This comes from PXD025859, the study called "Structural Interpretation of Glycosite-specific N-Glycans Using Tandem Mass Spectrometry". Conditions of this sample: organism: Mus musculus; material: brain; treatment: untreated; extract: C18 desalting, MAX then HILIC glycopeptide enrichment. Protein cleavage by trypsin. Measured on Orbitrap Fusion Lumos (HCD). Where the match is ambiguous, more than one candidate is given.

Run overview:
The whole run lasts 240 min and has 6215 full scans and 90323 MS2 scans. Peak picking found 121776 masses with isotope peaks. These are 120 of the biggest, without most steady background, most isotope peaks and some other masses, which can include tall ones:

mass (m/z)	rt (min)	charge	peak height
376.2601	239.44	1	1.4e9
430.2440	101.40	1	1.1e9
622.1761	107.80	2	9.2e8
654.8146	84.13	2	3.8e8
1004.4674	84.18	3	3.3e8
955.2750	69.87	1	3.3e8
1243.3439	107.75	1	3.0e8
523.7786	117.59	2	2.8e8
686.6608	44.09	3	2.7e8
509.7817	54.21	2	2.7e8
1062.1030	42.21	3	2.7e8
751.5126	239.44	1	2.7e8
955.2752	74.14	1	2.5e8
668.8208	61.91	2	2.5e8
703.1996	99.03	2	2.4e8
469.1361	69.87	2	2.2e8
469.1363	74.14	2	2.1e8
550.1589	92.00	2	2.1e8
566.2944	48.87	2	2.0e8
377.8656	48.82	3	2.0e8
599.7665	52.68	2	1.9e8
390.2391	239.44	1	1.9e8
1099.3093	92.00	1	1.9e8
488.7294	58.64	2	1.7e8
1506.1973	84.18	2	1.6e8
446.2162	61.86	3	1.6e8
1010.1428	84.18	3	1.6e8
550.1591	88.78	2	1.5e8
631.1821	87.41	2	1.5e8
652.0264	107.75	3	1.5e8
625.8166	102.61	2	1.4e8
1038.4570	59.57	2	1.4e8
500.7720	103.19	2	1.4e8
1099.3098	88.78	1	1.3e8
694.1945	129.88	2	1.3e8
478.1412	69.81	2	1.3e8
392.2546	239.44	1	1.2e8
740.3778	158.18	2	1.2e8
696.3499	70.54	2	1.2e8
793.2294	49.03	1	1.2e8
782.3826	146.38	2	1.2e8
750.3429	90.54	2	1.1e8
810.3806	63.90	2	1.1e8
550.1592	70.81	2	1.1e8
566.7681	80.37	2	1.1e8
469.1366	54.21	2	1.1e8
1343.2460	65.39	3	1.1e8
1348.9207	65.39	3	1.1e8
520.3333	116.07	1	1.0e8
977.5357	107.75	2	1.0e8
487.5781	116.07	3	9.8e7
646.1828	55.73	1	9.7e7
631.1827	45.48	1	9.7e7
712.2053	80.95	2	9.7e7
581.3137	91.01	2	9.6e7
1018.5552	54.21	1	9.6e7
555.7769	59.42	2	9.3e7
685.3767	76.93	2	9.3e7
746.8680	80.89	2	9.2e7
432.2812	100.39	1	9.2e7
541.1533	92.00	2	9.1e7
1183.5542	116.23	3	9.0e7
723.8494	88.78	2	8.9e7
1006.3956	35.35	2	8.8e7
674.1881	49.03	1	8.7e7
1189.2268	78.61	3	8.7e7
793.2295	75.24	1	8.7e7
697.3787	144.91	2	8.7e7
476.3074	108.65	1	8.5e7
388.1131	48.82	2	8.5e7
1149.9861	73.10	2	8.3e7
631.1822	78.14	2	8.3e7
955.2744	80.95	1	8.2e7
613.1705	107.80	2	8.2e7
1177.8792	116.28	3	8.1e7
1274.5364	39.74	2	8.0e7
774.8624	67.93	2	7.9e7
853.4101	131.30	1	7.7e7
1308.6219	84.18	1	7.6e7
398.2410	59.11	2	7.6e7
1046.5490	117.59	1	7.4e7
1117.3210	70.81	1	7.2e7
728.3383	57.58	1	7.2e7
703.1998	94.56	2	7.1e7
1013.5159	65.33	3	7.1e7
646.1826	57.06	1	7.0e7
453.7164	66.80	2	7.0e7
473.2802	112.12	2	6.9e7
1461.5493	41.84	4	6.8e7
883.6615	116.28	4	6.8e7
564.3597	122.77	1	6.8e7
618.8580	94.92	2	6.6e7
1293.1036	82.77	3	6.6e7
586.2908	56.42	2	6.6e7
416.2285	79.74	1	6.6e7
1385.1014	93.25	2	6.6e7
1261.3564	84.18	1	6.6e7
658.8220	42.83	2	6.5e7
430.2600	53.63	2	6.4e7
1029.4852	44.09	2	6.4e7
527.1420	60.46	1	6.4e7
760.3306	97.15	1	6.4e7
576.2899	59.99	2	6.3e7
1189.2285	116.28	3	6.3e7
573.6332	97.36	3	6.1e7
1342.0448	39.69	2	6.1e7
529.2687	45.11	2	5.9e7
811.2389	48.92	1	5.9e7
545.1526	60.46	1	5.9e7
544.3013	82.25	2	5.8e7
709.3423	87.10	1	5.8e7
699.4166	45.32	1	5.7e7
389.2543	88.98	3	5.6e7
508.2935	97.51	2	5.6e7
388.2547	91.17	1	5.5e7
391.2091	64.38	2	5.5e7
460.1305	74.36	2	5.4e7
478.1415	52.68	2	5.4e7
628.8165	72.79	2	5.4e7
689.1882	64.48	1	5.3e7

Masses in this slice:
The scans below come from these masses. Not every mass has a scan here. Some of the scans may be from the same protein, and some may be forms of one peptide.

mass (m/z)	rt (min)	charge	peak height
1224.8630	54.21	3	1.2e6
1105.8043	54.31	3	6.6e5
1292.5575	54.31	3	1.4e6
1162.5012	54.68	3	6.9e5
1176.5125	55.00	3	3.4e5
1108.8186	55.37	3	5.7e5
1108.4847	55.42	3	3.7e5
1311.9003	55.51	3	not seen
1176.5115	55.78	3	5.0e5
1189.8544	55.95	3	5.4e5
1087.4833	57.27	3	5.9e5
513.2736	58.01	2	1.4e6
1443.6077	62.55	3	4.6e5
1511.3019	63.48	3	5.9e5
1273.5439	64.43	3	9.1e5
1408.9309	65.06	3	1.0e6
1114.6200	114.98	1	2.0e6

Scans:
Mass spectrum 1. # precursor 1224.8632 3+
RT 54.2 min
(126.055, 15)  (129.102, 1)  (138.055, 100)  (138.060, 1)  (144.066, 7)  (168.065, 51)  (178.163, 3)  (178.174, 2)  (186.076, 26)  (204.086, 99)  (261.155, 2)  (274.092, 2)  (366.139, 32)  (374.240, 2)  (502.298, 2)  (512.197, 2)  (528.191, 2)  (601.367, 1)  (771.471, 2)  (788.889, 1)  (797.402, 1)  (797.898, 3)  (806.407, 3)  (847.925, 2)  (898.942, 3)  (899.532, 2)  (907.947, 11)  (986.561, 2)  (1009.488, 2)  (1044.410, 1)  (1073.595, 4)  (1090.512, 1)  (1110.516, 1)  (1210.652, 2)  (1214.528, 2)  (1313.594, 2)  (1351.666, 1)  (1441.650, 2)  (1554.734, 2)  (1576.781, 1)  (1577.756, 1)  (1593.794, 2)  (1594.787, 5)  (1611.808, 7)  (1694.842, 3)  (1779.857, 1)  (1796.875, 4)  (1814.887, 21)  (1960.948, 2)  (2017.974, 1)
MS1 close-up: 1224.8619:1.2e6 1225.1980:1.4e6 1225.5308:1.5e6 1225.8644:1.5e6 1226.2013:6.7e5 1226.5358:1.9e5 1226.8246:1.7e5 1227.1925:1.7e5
Annotation: 129.102 is y1-H2O | 138.055 is oxonium HexNAc fragment | 144.066 is oxonium HexNAc fragment | 168.065 is oxonium HexNAc-2H2O | 186.076 is oxonium HexNAc-H2O | 204.086 is oxonium HexNAc | 261.155 is y2 | 366.139 is oxonium HexHexNAc | 374.240 is y3 | 502.298 is y4 | 512.197 is oxonium HexHexNAcFuc | 528.191 is oxonium Hex2HexNAc | 601.367 is y5 | 771.471 is y7 | 806.407 is Y0^2 | 899.532 is y9 | 907.947 is Y1^2 | 986.561 is y10 | 1009.488 is Y2^2 | 1073.595 is y11 | 1090.512 is Y3^2 | 1110.516 is b12 | 1210.652 is y12 | 1351.666 is b14 | 1611.808 is Y0 | 1814.887 is Y1 | 1960.948 is Y1+Fuc | 2017.974 is Y2
What it could be:
  EASNHSSGAGLVQINK carrying about 2061 Da of N-glycan of unsettled composition | probable, 90%

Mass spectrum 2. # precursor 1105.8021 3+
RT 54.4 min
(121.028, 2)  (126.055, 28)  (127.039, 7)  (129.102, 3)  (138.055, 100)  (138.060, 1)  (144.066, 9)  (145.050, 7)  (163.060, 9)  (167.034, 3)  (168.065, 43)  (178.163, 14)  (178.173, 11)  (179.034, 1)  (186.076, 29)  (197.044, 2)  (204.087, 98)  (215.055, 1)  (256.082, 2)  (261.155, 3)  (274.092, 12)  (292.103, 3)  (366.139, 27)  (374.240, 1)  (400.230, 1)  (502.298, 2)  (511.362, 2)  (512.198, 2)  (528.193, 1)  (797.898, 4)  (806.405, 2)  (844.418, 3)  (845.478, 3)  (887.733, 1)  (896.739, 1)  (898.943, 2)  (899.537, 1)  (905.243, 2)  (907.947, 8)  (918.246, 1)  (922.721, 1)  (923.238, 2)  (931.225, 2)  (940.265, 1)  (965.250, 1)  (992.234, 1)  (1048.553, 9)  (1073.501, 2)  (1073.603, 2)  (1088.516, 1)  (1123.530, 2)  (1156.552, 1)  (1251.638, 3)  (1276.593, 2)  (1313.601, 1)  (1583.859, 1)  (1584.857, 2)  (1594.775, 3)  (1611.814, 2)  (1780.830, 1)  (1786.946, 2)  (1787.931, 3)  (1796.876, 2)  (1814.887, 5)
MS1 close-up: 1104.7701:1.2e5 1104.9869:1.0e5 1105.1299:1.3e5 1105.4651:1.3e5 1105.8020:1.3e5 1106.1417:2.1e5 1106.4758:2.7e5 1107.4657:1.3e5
Annotation: 129.102 is y1-H2O | 138.055 is oxonium HexNAc fragment | 144.066 is oxonium HexNAc fragment | 168.065 is oxonium HexNAc-2H2O | 186.076 is oxonium HexNAc-H2O | 204.087 is oxonium HexNAc | 261.155 is y2 | 366.139 is oxonium HexHexNAc | 374.240 is y3 | 502.298 is y4 | 528.193 is oxonium Hex2HexNAc | 806.405 is Y0^2 | 899.537 is y9 | 907.947 is Y1^2 | 1073.603 is y11 | 1611.814 is Y0 | 1814.887 is Y1
What it could be:
  EASNHSSGAGLVQINK carrying about 1703 Da of N-glycan of unsettled composition, taking the precursor as the M+1 isotope peak | probable, 90%

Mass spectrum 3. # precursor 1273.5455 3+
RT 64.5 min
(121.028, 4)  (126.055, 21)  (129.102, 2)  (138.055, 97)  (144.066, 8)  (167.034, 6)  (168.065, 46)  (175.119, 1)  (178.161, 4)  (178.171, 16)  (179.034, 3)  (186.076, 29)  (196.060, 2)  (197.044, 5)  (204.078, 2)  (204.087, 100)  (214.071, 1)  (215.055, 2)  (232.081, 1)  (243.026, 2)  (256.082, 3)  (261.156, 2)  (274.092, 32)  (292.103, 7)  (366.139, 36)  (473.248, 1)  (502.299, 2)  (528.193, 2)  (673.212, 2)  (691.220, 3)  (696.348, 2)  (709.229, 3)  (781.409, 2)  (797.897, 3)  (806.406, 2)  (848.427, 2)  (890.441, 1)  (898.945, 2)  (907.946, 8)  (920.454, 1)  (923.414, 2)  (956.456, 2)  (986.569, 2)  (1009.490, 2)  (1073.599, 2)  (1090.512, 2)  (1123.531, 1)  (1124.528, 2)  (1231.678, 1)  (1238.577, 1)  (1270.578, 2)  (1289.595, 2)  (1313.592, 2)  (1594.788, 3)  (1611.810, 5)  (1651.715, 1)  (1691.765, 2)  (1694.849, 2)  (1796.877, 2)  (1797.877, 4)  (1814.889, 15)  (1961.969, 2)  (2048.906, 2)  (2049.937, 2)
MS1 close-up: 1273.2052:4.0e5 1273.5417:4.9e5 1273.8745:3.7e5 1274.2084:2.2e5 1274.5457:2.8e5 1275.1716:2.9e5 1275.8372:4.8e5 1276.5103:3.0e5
Annotation: 129.102 is y1-H2O | 138.055 is oxonium HexNAc fragment | 144.066 is oxonium HexNAc fragment | 168.065 is oxonium HexNAc-2H2O | 186.076 is oxonium HexNAc-H2O | 204.087 is oxonium HexNAc | 261.156 is y2 | 274.092 is oxonium NeuAc-H2O | 292.103 is oxonium NeuAc | 366.139 is oxonium HexHexNAc | 502.299 is y4 | 528.193 is oxonium Hex2HexNAc | 806.406 is Y0^2 | 907.946 is Y1^2 | 986.569 is y10 | 1009.490 is Y2^2 | 1073.599 is y11 | 1090.512 is Y3^2 | 1238.577 is b13 | 1611.810 is Y0 | 1814.889 is Y1
What it could be:
  EASNHSSGAGLVQINK, glycosylated (about 2206 Da of glycan, composition uncertain), taking the precursor as the M+1 isotope peak | probable, 90%

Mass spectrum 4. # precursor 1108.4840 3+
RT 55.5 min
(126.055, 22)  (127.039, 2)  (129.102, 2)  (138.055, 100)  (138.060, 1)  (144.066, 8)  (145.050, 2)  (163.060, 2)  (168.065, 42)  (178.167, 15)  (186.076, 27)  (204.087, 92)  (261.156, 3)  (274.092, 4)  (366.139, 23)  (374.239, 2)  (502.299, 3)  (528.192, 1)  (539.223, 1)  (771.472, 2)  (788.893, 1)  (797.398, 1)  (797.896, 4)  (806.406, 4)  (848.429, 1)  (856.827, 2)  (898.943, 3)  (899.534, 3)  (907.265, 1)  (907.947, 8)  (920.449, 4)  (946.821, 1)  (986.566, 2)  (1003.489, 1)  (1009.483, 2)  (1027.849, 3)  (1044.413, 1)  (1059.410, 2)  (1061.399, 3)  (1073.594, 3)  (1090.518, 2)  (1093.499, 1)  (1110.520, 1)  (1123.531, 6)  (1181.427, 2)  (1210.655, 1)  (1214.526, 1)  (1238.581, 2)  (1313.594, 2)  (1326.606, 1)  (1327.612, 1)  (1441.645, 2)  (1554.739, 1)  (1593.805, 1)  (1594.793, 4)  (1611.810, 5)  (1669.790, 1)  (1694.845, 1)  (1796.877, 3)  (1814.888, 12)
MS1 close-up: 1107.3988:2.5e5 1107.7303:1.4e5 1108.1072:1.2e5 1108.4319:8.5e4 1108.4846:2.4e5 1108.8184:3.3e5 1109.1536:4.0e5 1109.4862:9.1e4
Annotation: 129.102 is y1-H2O | 138.055 is oxonium HexNAc fragment | 144.066 is oxonium HexNAc fragment | 168.065 is oxonium HexNAc-2H2O | 186.076 is oxonium HexNAc-H2O | 204.087 is oxonium HexNAc | 261.156 is y2 | 366.139 is oxonium HexHexNAc | 374.239 is y3 | 502.299 is y4 | 528.192 is oxonium Hex2HexNAc | 539.223 is b5 | 771.472 is y7 | 806.406 is Y0^2 | 899.534 is y9 | 907.947 is Y1^2 | 986.566 is y10 | 1009.483 is Y2^2 | 1073.594 is y11 | 1090.518 is Y3^2 | 1093.499 is b12-NH3 | 1110.520 is b12 | 1210.655 is y12 | 1238.581 is b13 | 1611.810 is Y0 | 1814.888 is Y1
What it could be:
  EASNHSSGAGLVQINK carrying about 1712 Da of N-glycan of unsettled composition | probable, 90%

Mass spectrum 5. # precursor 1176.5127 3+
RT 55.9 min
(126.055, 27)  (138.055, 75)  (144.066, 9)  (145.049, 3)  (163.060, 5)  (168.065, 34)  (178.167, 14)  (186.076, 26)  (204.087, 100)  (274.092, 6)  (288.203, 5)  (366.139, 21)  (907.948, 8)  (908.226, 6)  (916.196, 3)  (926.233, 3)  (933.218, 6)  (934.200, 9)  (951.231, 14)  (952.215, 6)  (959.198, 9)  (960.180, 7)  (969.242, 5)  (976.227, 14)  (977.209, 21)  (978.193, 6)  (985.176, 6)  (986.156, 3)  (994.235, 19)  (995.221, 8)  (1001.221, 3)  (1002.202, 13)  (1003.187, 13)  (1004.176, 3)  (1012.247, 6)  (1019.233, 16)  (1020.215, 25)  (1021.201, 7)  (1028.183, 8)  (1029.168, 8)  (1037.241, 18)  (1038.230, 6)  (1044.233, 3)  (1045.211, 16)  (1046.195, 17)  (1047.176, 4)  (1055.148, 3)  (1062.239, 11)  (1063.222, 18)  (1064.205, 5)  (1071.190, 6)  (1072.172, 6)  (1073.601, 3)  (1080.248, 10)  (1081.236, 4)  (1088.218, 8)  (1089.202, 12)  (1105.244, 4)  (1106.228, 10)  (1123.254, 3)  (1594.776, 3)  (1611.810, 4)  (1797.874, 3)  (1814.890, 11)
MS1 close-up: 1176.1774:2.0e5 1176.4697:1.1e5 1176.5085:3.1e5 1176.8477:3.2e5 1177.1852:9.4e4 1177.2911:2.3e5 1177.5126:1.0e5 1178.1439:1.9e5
Annotation: -
What it could be: not identified

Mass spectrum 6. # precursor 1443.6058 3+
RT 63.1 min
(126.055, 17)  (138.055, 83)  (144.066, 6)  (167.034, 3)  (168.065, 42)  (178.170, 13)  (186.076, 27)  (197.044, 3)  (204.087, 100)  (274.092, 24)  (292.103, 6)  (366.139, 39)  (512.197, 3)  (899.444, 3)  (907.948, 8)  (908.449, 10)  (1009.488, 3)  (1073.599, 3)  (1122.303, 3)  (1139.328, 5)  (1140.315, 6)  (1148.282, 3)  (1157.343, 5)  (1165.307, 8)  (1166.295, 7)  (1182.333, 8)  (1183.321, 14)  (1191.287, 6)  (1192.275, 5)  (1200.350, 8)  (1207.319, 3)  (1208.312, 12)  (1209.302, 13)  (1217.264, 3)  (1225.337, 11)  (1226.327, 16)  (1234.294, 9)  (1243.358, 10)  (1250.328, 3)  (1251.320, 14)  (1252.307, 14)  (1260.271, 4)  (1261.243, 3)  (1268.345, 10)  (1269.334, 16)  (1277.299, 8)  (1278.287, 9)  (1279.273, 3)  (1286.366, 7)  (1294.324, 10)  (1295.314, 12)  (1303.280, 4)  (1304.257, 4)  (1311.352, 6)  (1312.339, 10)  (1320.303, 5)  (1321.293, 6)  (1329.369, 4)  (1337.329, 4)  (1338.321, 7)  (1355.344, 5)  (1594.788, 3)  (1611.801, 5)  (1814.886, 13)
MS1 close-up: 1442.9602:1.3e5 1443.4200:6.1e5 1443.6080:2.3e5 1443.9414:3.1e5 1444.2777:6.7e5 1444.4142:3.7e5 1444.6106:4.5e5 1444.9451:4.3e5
Annotation: -
What it could be: unidentified

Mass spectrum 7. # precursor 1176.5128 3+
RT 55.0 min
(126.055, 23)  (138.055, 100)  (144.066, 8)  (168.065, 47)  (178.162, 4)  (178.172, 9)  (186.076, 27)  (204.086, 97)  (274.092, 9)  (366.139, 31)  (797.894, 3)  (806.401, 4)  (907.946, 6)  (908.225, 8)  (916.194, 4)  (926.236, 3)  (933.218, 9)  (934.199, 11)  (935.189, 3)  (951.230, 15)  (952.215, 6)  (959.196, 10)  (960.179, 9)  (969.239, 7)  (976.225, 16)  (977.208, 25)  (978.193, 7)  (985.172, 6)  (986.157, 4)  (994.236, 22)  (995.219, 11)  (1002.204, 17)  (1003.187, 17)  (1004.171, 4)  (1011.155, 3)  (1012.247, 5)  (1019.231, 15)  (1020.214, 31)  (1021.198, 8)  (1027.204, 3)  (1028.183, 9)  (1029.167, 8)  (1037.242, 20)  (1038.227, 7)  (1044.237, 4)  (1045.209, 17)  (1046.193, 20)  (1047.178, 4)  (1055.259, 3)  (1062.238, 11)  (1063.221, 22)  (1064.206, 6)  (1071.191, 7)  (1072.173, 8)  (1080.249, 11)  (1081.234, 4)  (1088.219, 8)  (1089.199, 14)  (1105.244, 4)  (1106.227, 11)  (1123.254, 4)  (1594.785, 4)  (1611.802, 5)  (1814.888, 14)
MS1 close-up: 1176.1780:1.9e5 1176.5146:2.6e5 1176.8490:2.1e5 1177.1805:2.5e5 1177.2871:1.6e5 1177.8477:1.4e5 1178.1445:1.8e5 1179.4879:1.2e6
Annotation: -
What it could be: no reliable match

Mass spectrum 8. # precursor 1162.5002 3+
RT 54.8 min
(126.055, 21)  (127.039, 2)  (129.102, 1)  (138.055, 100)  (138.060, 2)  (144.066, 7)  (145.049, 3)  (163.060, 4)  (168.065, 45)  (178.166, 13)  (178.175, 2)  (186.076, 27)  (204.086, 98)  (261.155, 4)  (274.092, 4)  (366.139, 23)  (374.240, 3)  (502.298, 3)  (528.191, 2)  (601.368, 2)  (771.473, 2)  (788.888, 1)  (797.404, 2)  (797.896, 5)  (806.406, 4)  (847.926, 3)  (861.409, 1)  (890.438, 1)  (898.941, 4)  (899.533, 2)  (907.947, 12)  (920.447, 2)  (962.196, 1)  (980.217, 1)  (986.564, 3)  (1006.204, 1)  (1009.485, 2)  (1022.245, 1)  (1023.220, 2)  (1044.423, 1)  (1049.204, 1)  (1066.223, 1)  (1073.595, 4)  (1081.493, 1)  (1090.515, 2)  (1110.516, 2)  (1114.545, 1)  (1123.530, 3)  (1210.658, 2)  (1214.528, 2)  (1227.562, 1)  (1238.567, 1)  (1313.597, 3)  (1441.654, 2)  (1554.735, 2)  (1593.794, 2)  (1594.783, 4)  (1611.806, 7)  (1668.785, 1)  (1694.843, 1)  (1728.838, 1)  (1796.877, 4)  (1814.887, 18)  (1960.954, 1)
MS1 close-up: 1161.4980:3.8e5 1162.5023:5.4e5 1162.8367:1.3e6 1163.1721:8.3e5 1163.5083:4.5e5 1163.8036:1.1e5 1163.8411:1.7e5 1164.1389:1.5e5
Annotation: 129.102 is y1-H2O | 138.055 is oxonium HexNAc fragment | 144.066 is oxonium HexNAc fragment | 168.065 is oxonium HexNAc-2H2O | 186.076 is oxonium HexNAc-H2O | 204.086 is oxonium HexNAc | 261.155 is y2 | 366.139 is oxonium HexHexNAc | 374.240 is y3 | 502.298 is y4 | 528.191 is oxonium Hex2HexNAc | 601.368 is y5 | 771.473 is y7 | 806.406 is Y0^2 | 899.533 is y9 | 907.947 is Y1^2 | 986.564 is y10 | 1009.485 is Y2^2 | 1073.595 is y11 | 1090.515 is Y3^2 | 1110.516 is b12 | 1210.658 is y12 | 1238.567 is b13 | 1611.806 is Y0 | 1814.887 is Y1 | 1960.954 is Y1+Fuc
What it could be:
  EASNHSSGAGLVQINK carrying about 1874 Da of N-glycan of unsettled composition | probable, 90%

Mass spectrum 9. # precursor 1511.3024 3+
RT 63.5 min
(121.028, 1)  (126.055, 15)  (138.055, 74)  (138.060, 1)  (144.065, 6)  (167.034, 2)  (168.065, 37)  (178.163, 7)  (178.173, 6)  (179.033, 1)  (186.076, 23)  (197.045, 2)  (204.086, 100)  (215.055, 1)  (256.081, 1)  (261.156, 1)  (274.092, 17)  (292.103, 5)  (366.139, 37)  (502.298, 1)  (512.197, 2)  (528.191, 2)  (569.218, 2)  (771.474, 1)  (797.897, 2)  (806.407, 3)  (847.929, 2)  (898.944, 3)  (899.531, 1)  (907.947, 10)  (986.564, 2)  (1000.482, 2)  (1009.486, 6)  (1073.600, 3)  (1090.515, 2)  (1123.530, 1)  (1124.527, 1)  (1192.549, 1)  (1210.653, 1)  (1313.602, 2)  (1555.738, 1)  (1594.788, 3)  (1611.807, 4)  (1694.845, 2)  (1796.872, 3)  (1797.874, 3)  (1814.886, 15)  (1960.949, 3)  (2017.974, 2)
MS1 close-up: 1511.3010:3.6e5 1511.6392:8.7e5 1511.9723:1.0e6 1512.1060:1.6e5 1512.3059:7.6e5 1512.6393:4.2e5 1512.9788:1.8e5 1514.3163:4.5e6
Annotation: 138.055 is oxonium HexNAc fragment | 144.065 is oxonium HexNAc fragment | 168.065 is oxonium HexNAc-2H2O | 186.076 is oxonium HexNAc-H2O | 204.086 is oxonium HexNAc | 261.156 is y2 | 274.092 is oxonium NeuAc-H2O | 292.103 is oxonium NeuAc | 366.139 is oxonium HexHexNAc | 502.298 is y4 | 512.197 is oxonium HexHexNAcFuc | 528.191 is oxonium Hex2HexNAc | 771.474 is y7 | 806.407 is Y0^2 | 899.531 is y9 | 907.947 is Y1^2 | 986.564 is y10 | 1009.486 is Y2^2 | 1073.600 is y11 | 1090.515 is Y3^2 | 1210.653 is y12 | 1611.807 is Y0 | 1814.886 is Y1 | 1960.949 is Y1+Fuc | 2017.974 is Y2
What it could be:
  EASNHSSGAGLVQINK carrying about 2920 Da of N-glycan of unsettled composition | probable, 90%

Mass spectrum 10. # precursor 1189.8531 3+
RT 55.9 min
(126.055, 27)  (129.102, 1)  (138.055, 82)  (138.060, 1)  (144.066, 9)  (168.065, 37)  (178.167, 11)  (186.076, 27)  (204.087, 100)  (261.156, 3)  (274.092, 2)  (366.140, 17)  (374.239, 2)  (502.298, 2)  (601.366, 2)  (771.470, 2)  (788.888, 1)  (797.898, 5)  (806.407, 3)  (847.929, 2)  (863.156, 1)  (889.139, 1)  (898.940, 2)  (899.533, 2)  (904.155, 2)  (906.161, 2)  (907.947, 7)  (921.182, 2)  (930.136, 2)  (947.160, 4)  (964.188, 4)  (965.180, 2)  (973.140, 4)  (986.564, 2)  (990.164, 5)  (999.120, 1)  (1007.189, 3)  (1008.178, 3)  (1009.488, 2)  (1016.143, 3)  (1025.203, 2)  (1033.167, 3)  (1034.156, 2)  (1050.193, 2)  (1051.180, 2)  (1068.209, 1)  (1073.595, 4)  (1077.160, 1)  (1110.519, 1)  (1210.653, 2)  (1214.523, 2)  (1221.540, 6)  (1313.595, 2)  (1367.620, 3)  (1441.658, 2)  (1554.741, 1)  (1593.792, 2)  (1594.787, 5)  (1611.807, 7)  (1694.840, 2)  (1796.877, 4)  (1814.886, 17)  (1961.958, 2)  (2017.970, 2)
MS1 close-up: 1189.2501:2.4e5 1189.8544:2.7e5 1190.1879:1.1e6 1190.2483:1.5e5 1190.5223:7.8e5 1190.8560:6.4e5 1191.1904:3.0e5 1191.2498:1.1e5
Annotation: 129.102 is y1-H2O | 138.055 is oxonium HexNAc fragment | 144.066 is oxonium HexNAc fragment | 168.065 is oxonium HexNAc-2H2O | 186.076 is oxonium HexNAc-H2O | 204.087 is oxonium HexNAc | 261.156 is y2 | 366.140 is oxonium HexHexNAc | 374.239 is y3 | 502.298 is y4 | 601.366 is y5 | 771.470 is y7 | 806.407 is Y0^2 | 899.533 is y9 | 907.947 is Y1^2 | 986.564 is y10 | 1009.488 is Y2^2 | 1073.595 is y11 | 1110.519 is b12 | 1210.653 is y12 | 1221.540 is b13-NH3 | 1611.807 is Y0 | 1814.886 is Y1 | 2017.970 is Y2
What it could be:
  EASNHSSGAGLVQINK, glycosylated (about 1956 Da of glycan, composition uncertain) | probable, 90%

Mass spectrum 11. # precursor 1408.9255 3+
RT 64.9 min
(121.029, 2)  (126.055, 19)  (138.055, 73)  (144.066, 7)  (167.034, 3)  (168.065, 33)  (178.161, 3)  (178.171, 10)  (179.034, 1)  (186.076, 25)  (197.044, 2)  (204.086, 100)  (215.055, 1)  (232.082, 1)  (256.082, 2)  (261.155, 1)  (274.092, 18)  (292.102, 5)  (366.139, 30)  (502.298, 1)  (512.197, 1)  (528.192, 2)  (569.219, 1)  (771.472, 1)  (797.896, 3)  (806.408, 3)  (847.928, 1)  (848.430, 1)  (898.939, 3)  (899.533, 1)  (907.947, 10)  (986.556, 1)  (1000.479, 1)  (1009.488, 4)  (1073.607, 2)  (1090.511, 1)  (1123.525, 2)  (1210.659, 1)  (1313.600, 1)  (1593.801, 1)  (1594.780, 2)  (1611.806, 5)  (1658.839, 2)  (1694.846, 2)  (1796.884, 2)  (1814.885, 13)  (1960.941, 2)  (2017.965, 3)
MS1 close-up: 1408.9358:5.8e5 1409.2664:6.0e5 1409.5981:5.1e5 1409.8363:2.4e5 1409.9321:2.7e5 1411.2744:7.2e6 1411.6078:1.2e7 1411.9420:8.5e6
Annotation: 138.055 is oxonium HexNAc fragment | 144.066 is oxonium HexNAc fragment | 168.065 is oxonium HexNAc-2H2O | 186.076 is oxonium HexNAc-H2O | 204.086 is oxonium HexNAc | 261.155 is y2 | 274.092 is oxonium NeuAc-H2O | 292.102 is oxonium NeuAc | 366.139 is oxonium HexHexNAc | 502.298 is y4 | 512.197 is oxonium HexHexNAcFuc | 528.192 is oxonium Hex2HexNAc | 771.472 is y7 | 806.408 is Y0^2 | 899.533 is y9 | 907.947 is Y1^2 | 986.556 is y10 | 1009.488 is Y2^2 | 1073.607 is y11 | 1090.511 is Y3^2 | 1210.659 is y12 | 1611.806 is Y0 | 1814.885 is Y1 | 1960.941 is Y1+Fuc | 2017.965 is Y2
What it could be:
  EASNHSSGAGLVQINK, glycosylated (about 2612 Da of glycan, composition uncertain), taking the precursor as the M+1 isotope peak | probable, 90%

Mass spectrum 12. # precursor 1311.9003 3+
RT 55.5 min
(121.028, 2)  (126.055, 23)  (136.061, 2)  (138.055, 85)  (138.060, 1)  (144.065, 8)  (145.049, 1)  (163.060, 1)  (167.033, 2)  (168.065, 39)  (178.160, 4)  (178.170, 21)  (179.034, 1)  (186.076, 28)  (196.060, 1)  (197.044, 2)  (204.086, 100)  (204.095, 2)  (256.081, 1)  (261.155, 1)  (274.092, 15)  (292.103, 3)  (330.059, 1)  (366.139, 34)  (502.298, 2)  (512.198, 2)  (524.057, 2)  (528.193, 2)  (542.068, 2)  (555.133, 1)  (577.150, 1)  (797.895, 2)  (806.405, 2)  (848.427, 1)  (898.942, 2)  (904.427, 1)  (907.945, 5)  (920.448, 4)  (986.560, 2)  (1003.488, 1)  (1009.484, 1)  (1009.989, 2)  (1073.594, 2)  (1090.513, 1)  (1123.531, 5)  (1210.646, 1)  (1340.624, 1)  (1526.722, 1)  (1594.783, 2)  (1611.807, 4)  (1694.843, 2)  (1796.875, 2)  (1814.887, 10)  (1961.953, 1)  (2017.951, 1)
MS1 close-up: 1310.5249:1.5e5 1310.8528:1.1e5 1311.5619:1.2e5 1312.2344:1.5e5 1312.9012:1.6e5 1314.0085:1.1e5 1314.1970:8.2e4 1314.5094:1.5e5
Annotation: 138.055 is oxonium HexNAc fragment | 144.065 is oxonium HexNAc fragment | 168.065 is oxonium HexNAc-2H2O | 186.076 is oxonium HexNAc-H2O | 204.086 is oxonium HexNAc | 261.155 is y2 | 366.139 is oxonium HexHexNAc | 502.298 is y4 | 512.198 is oxonium HexHexNAcFuc | 528.193 is oxonium Hex2HexNAc | 806.405 is Y0^2 | 907.945 is Y1^2 | 986.560 is y10 | 1009.484 is Y2^2 | 1009.989 is Y2^2 M+1 | 1073.594 is y11 | 1090.513 is Y3^2 | 1210.646 is y12 | 1611.807 is Y0 | 1814.887 is Y1 | 2017.951 is Y2
What it could be:
  EASNHSSGAGLVQINK carrying about 2321 Da of N-glycan of unsettled composition, taking the precursor as the M+1 isotope peak | probable, 90%

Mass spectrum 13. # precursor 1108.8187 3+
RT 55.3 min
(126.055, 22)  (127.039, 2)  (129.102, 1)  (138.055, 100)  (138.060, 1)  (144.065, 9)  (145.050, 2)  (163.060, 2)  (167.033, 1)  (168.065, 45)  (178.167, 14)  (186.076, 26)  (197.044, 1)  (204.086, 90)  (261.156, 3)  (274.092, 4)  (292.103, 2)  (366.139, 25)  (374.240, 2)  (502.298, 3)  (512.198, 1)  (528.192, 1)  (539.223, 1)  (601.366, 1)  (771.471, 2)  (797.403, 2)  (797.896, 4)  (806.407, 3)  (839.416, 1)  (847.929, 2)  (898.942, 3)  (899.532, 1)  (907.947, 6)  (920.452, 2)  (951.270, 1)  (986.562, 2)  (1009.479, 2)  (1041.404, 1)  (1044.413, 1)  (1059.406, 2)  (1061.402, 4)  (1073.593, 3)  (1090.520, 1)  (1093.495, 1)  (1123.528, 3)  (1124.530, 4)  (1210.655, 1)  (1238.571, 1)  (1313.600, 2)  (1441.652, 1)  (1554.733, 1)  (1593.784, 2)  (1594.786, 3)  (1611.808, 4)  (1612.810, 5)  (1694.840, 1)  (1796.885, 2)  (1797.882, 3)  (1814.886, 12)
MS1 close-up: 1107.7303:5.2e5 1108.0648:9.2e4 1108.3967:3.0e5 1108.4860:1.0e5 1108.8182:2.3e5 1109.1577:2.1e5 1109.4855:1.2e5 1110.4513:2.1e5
Annotation: 129.102 is y1-H2O | 138.055 is oxonium HexNAc fragment | 144.065 is oxonium HexNAc fragment | 168.065 is oxonium HexNAc-2H2O | 186.076 is oxonium HexNAc-H2O | 204.086 is oxonium HexNAc | 261.156 is y2 | 366.139 is oxonium HexHexNAc | 374.240 is y3 | 502.298 is y4 | 512.198 is oxonium HexHexNAcFuc | 528.192 is oxonium Hex2HexNAc | 539.223 is b5 | 601.366 is y5 | 771.471 is y7 | 806.407 is Y0^2 | 899.532 is y9 | 907.947 is Y1^2 | 986.562 is y10 | 1009.479 is Y2^2 | 1073.593 is y11 | 1090.520 is Y3^2 | 1093.495 is b12-NH3 | 1210.655 is y12 | 1238.571 is b13 | 1611.808 is Y0 | 1612.810 is Y0 M+1 | 1814.886 is Y1
What it could be:
  EASNHSSGAGLVQINK plus an N-glycan near 1712 Da; its composition is open, taking the precursor as the M+1 isotope peak | probable, 90%

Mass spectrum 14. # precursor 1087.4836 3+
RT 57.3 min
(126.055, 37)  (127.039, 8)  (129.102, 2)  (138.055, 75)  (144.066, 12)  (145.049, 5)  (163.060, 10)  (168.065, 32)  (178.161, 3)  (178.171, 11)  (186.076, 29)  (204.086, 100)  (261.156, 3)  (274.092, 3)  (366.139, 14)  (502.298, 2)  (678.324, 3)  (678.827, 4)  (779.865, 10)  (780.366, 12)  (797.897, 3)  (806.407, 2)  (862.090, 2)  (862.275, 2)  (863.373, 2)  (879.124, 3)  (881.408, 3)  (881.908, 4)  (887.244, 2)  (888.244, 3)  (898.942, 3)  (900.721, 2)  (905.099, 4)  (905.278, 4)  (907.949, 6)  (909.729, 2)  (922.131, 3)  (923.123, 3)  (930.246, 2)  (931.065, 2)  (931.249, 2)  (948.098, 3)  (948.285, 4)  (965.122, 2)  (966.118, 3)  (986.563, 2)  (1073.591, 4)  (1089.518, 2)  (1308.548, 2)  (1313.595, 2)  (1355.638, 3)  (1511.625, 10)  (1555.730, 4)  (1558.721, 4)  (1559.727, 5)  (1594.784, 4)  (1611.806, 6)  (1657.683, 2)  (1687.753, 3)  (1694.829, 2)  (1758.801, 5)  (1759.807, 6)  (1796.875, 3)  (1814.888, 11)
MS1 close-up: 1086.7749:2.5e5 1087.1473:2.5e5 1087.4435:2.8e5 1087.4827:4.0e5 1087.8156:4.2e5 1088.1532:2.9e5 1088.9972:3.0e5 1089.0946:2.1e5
Annotation: 129.102 is y1-H2O | 138.055 is oxonium HexNAc fragment | 144.066 is oxonium HexNAc fragment | 168.065 is oxonium HexNAc-2H2O | 186.076 is oxonium HexNAc-H2O | 204.086 is oxonium HexNAc | 261.156 is y2 | 366.139 is oxonium HexHexNAc | 502.298 is y4 | 806.407 is Y0^2 | 907.949 is Y1^2 | 986.563 is y10 | 1073.591 is y11 | 1611.806 is Y0 | 1814.888 is Y1
What it could be:
  EASN(HexNAc5Hex3Fuc1)HSSGAGLVQINK selected as M+1 | probable, 90%

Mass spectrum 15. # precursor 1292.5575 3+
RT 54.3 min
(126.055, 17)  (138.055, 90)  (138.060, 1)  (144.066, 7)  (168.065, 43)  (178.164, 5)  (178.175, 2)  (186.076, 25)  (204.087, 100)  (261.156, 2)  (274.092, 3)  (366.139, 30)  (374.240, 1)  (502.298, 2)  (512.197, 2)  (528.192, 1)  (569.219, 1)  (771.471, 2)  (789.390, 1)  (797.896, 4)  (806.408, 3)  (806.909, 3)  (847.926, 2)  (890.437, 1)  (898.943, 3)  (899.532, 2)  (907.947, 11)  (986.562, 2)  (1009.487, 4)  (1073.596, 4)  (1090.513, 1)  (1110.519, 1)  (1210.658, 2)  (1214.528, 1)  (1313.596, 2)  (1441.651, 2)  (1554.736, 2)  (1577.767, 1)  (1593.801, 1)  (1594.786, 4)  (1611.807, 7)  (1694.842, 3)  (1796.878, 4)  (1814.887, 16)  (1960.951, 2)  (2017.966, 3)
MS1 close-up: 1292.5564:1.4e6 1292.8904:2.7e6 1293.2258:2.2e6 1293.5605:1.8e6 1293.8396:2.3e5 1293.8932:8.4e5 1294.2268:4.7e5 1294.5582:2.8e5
Annotation: 138.055 is oxonium HexNAc fragment | 144.066 is oxonium HexNAc fragment | 168.065 is oxonium HexNAc-2H2O | 186.076 is oxonium HexNAc-H2O | 204.087 is oxonium HexNAc | 261.156 is y2 | 366.139 is oxonium HexHexNAc | 374.240 is y3 | 502.298 is y4 | 512.197 is oxonium HexHexNAcFuc | 528.192 is oxonium Hex2HexNAc | 771.471 is y7 | 806.408 is Y0^2 | 806.909 is Y0^2 M+1 | 899.532 is y9 | 907.947 is Y1^2 | 986.562 is y10 | 1009.487 is Y2^2 | 1073.596 is y11 | 1090.513 is Y3^2 | 1110.519 is b12 | 1210.658 is y12 | 1611.807 is Y0 | 1814.887 is Y1 | 1960.951 is Y1+Fuc | 2017.966 is Y2
What it could be:
  EASNHSSGAGLVQINK plus an N-glycan near 2264 Da; its composition is open | probable, 90%

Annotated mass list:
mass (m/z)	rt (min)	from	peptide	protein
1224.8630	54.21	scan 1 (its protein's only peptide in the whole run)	EASNHSSGAGLVQINK carrying about 2061 Da of N-glycan of unsettled composition	M6pr (rests on one peptide)
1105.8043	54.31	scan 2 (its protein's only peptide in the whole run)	EASNHSSGAGLVQINK carrying about 1703 Da of N-glycan of unsettled composition, taking the precursor as the M+1 isotope peak	M6pr (rests on one peptide)
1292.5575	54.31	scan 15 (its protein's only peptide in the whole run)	EASNHSSGAGLVQINK with an N-glycan of about 2264 Da, composition not settled	M6pr (rests on one peptide)
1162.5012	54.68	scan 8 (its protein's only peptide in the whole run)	EASNHSSGAGLVQINK carrying about 1874 Da of N-glycan of unsettled composition	M6pr (rests on one peptide)
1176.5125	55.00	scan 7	unassigned	-
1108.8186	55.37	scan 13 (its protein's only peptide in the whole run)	EASNHSSGAGLVQINK plus an N-glycan near 1712 Da; its composition is open, taking the precursor as the M+1 isotope peak	M6pr (rests on one peptide)
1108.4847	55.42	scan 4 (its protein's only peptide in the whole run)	EASNHSSGAGLVQINK carrying about 1712 Da of N-glycan of unsettled composition	M6pr (rests on one peptide)
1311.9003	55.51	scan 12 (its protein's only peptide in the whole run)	EASNHSSGAGLVQINK carrying about 2321 Da of N-glycan of unsettled composition, taking the precursor as the M+1 isotope peak	M6pr (rests on one peptide)
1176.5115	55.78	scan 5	unassigned	-
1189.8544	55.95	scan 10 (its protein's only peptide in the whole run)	EASNHSSGAGLVQINK, glycosylated (about 1956 Da of glycan, composition uncertain)	M6pr (rests on one peptide)
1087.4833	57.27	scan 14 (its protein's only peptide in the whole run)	EASN(HexNAc5Hex3Fuc1)HSSGAGLVQINK selected as M+1	M6pr (rests on one peptide)
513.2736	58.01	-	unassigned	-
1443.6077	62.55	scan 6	unassigned	-
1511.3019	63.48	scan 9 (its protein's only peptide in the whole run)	EASNHSSGAGLVQINK with an N-glycan of about 2920 Da, composition not settled	M6pr (rests on one peptide)
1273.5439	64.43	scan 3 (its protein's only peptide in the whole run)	EASNHSSGAGLVQINK plus an N-glycan near 2206 Da; its composition is open, taking the precursor as the M+1 isotope peak	M6pr (rests on one peptide)
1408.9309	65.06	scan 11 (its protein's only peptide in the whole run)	EASNHSSGAGLVQINK with an N-glycan of about 2612 Da, composition not settled, taking the precursor as the M+1 isotope peak	M6pr (rests on one peptide)
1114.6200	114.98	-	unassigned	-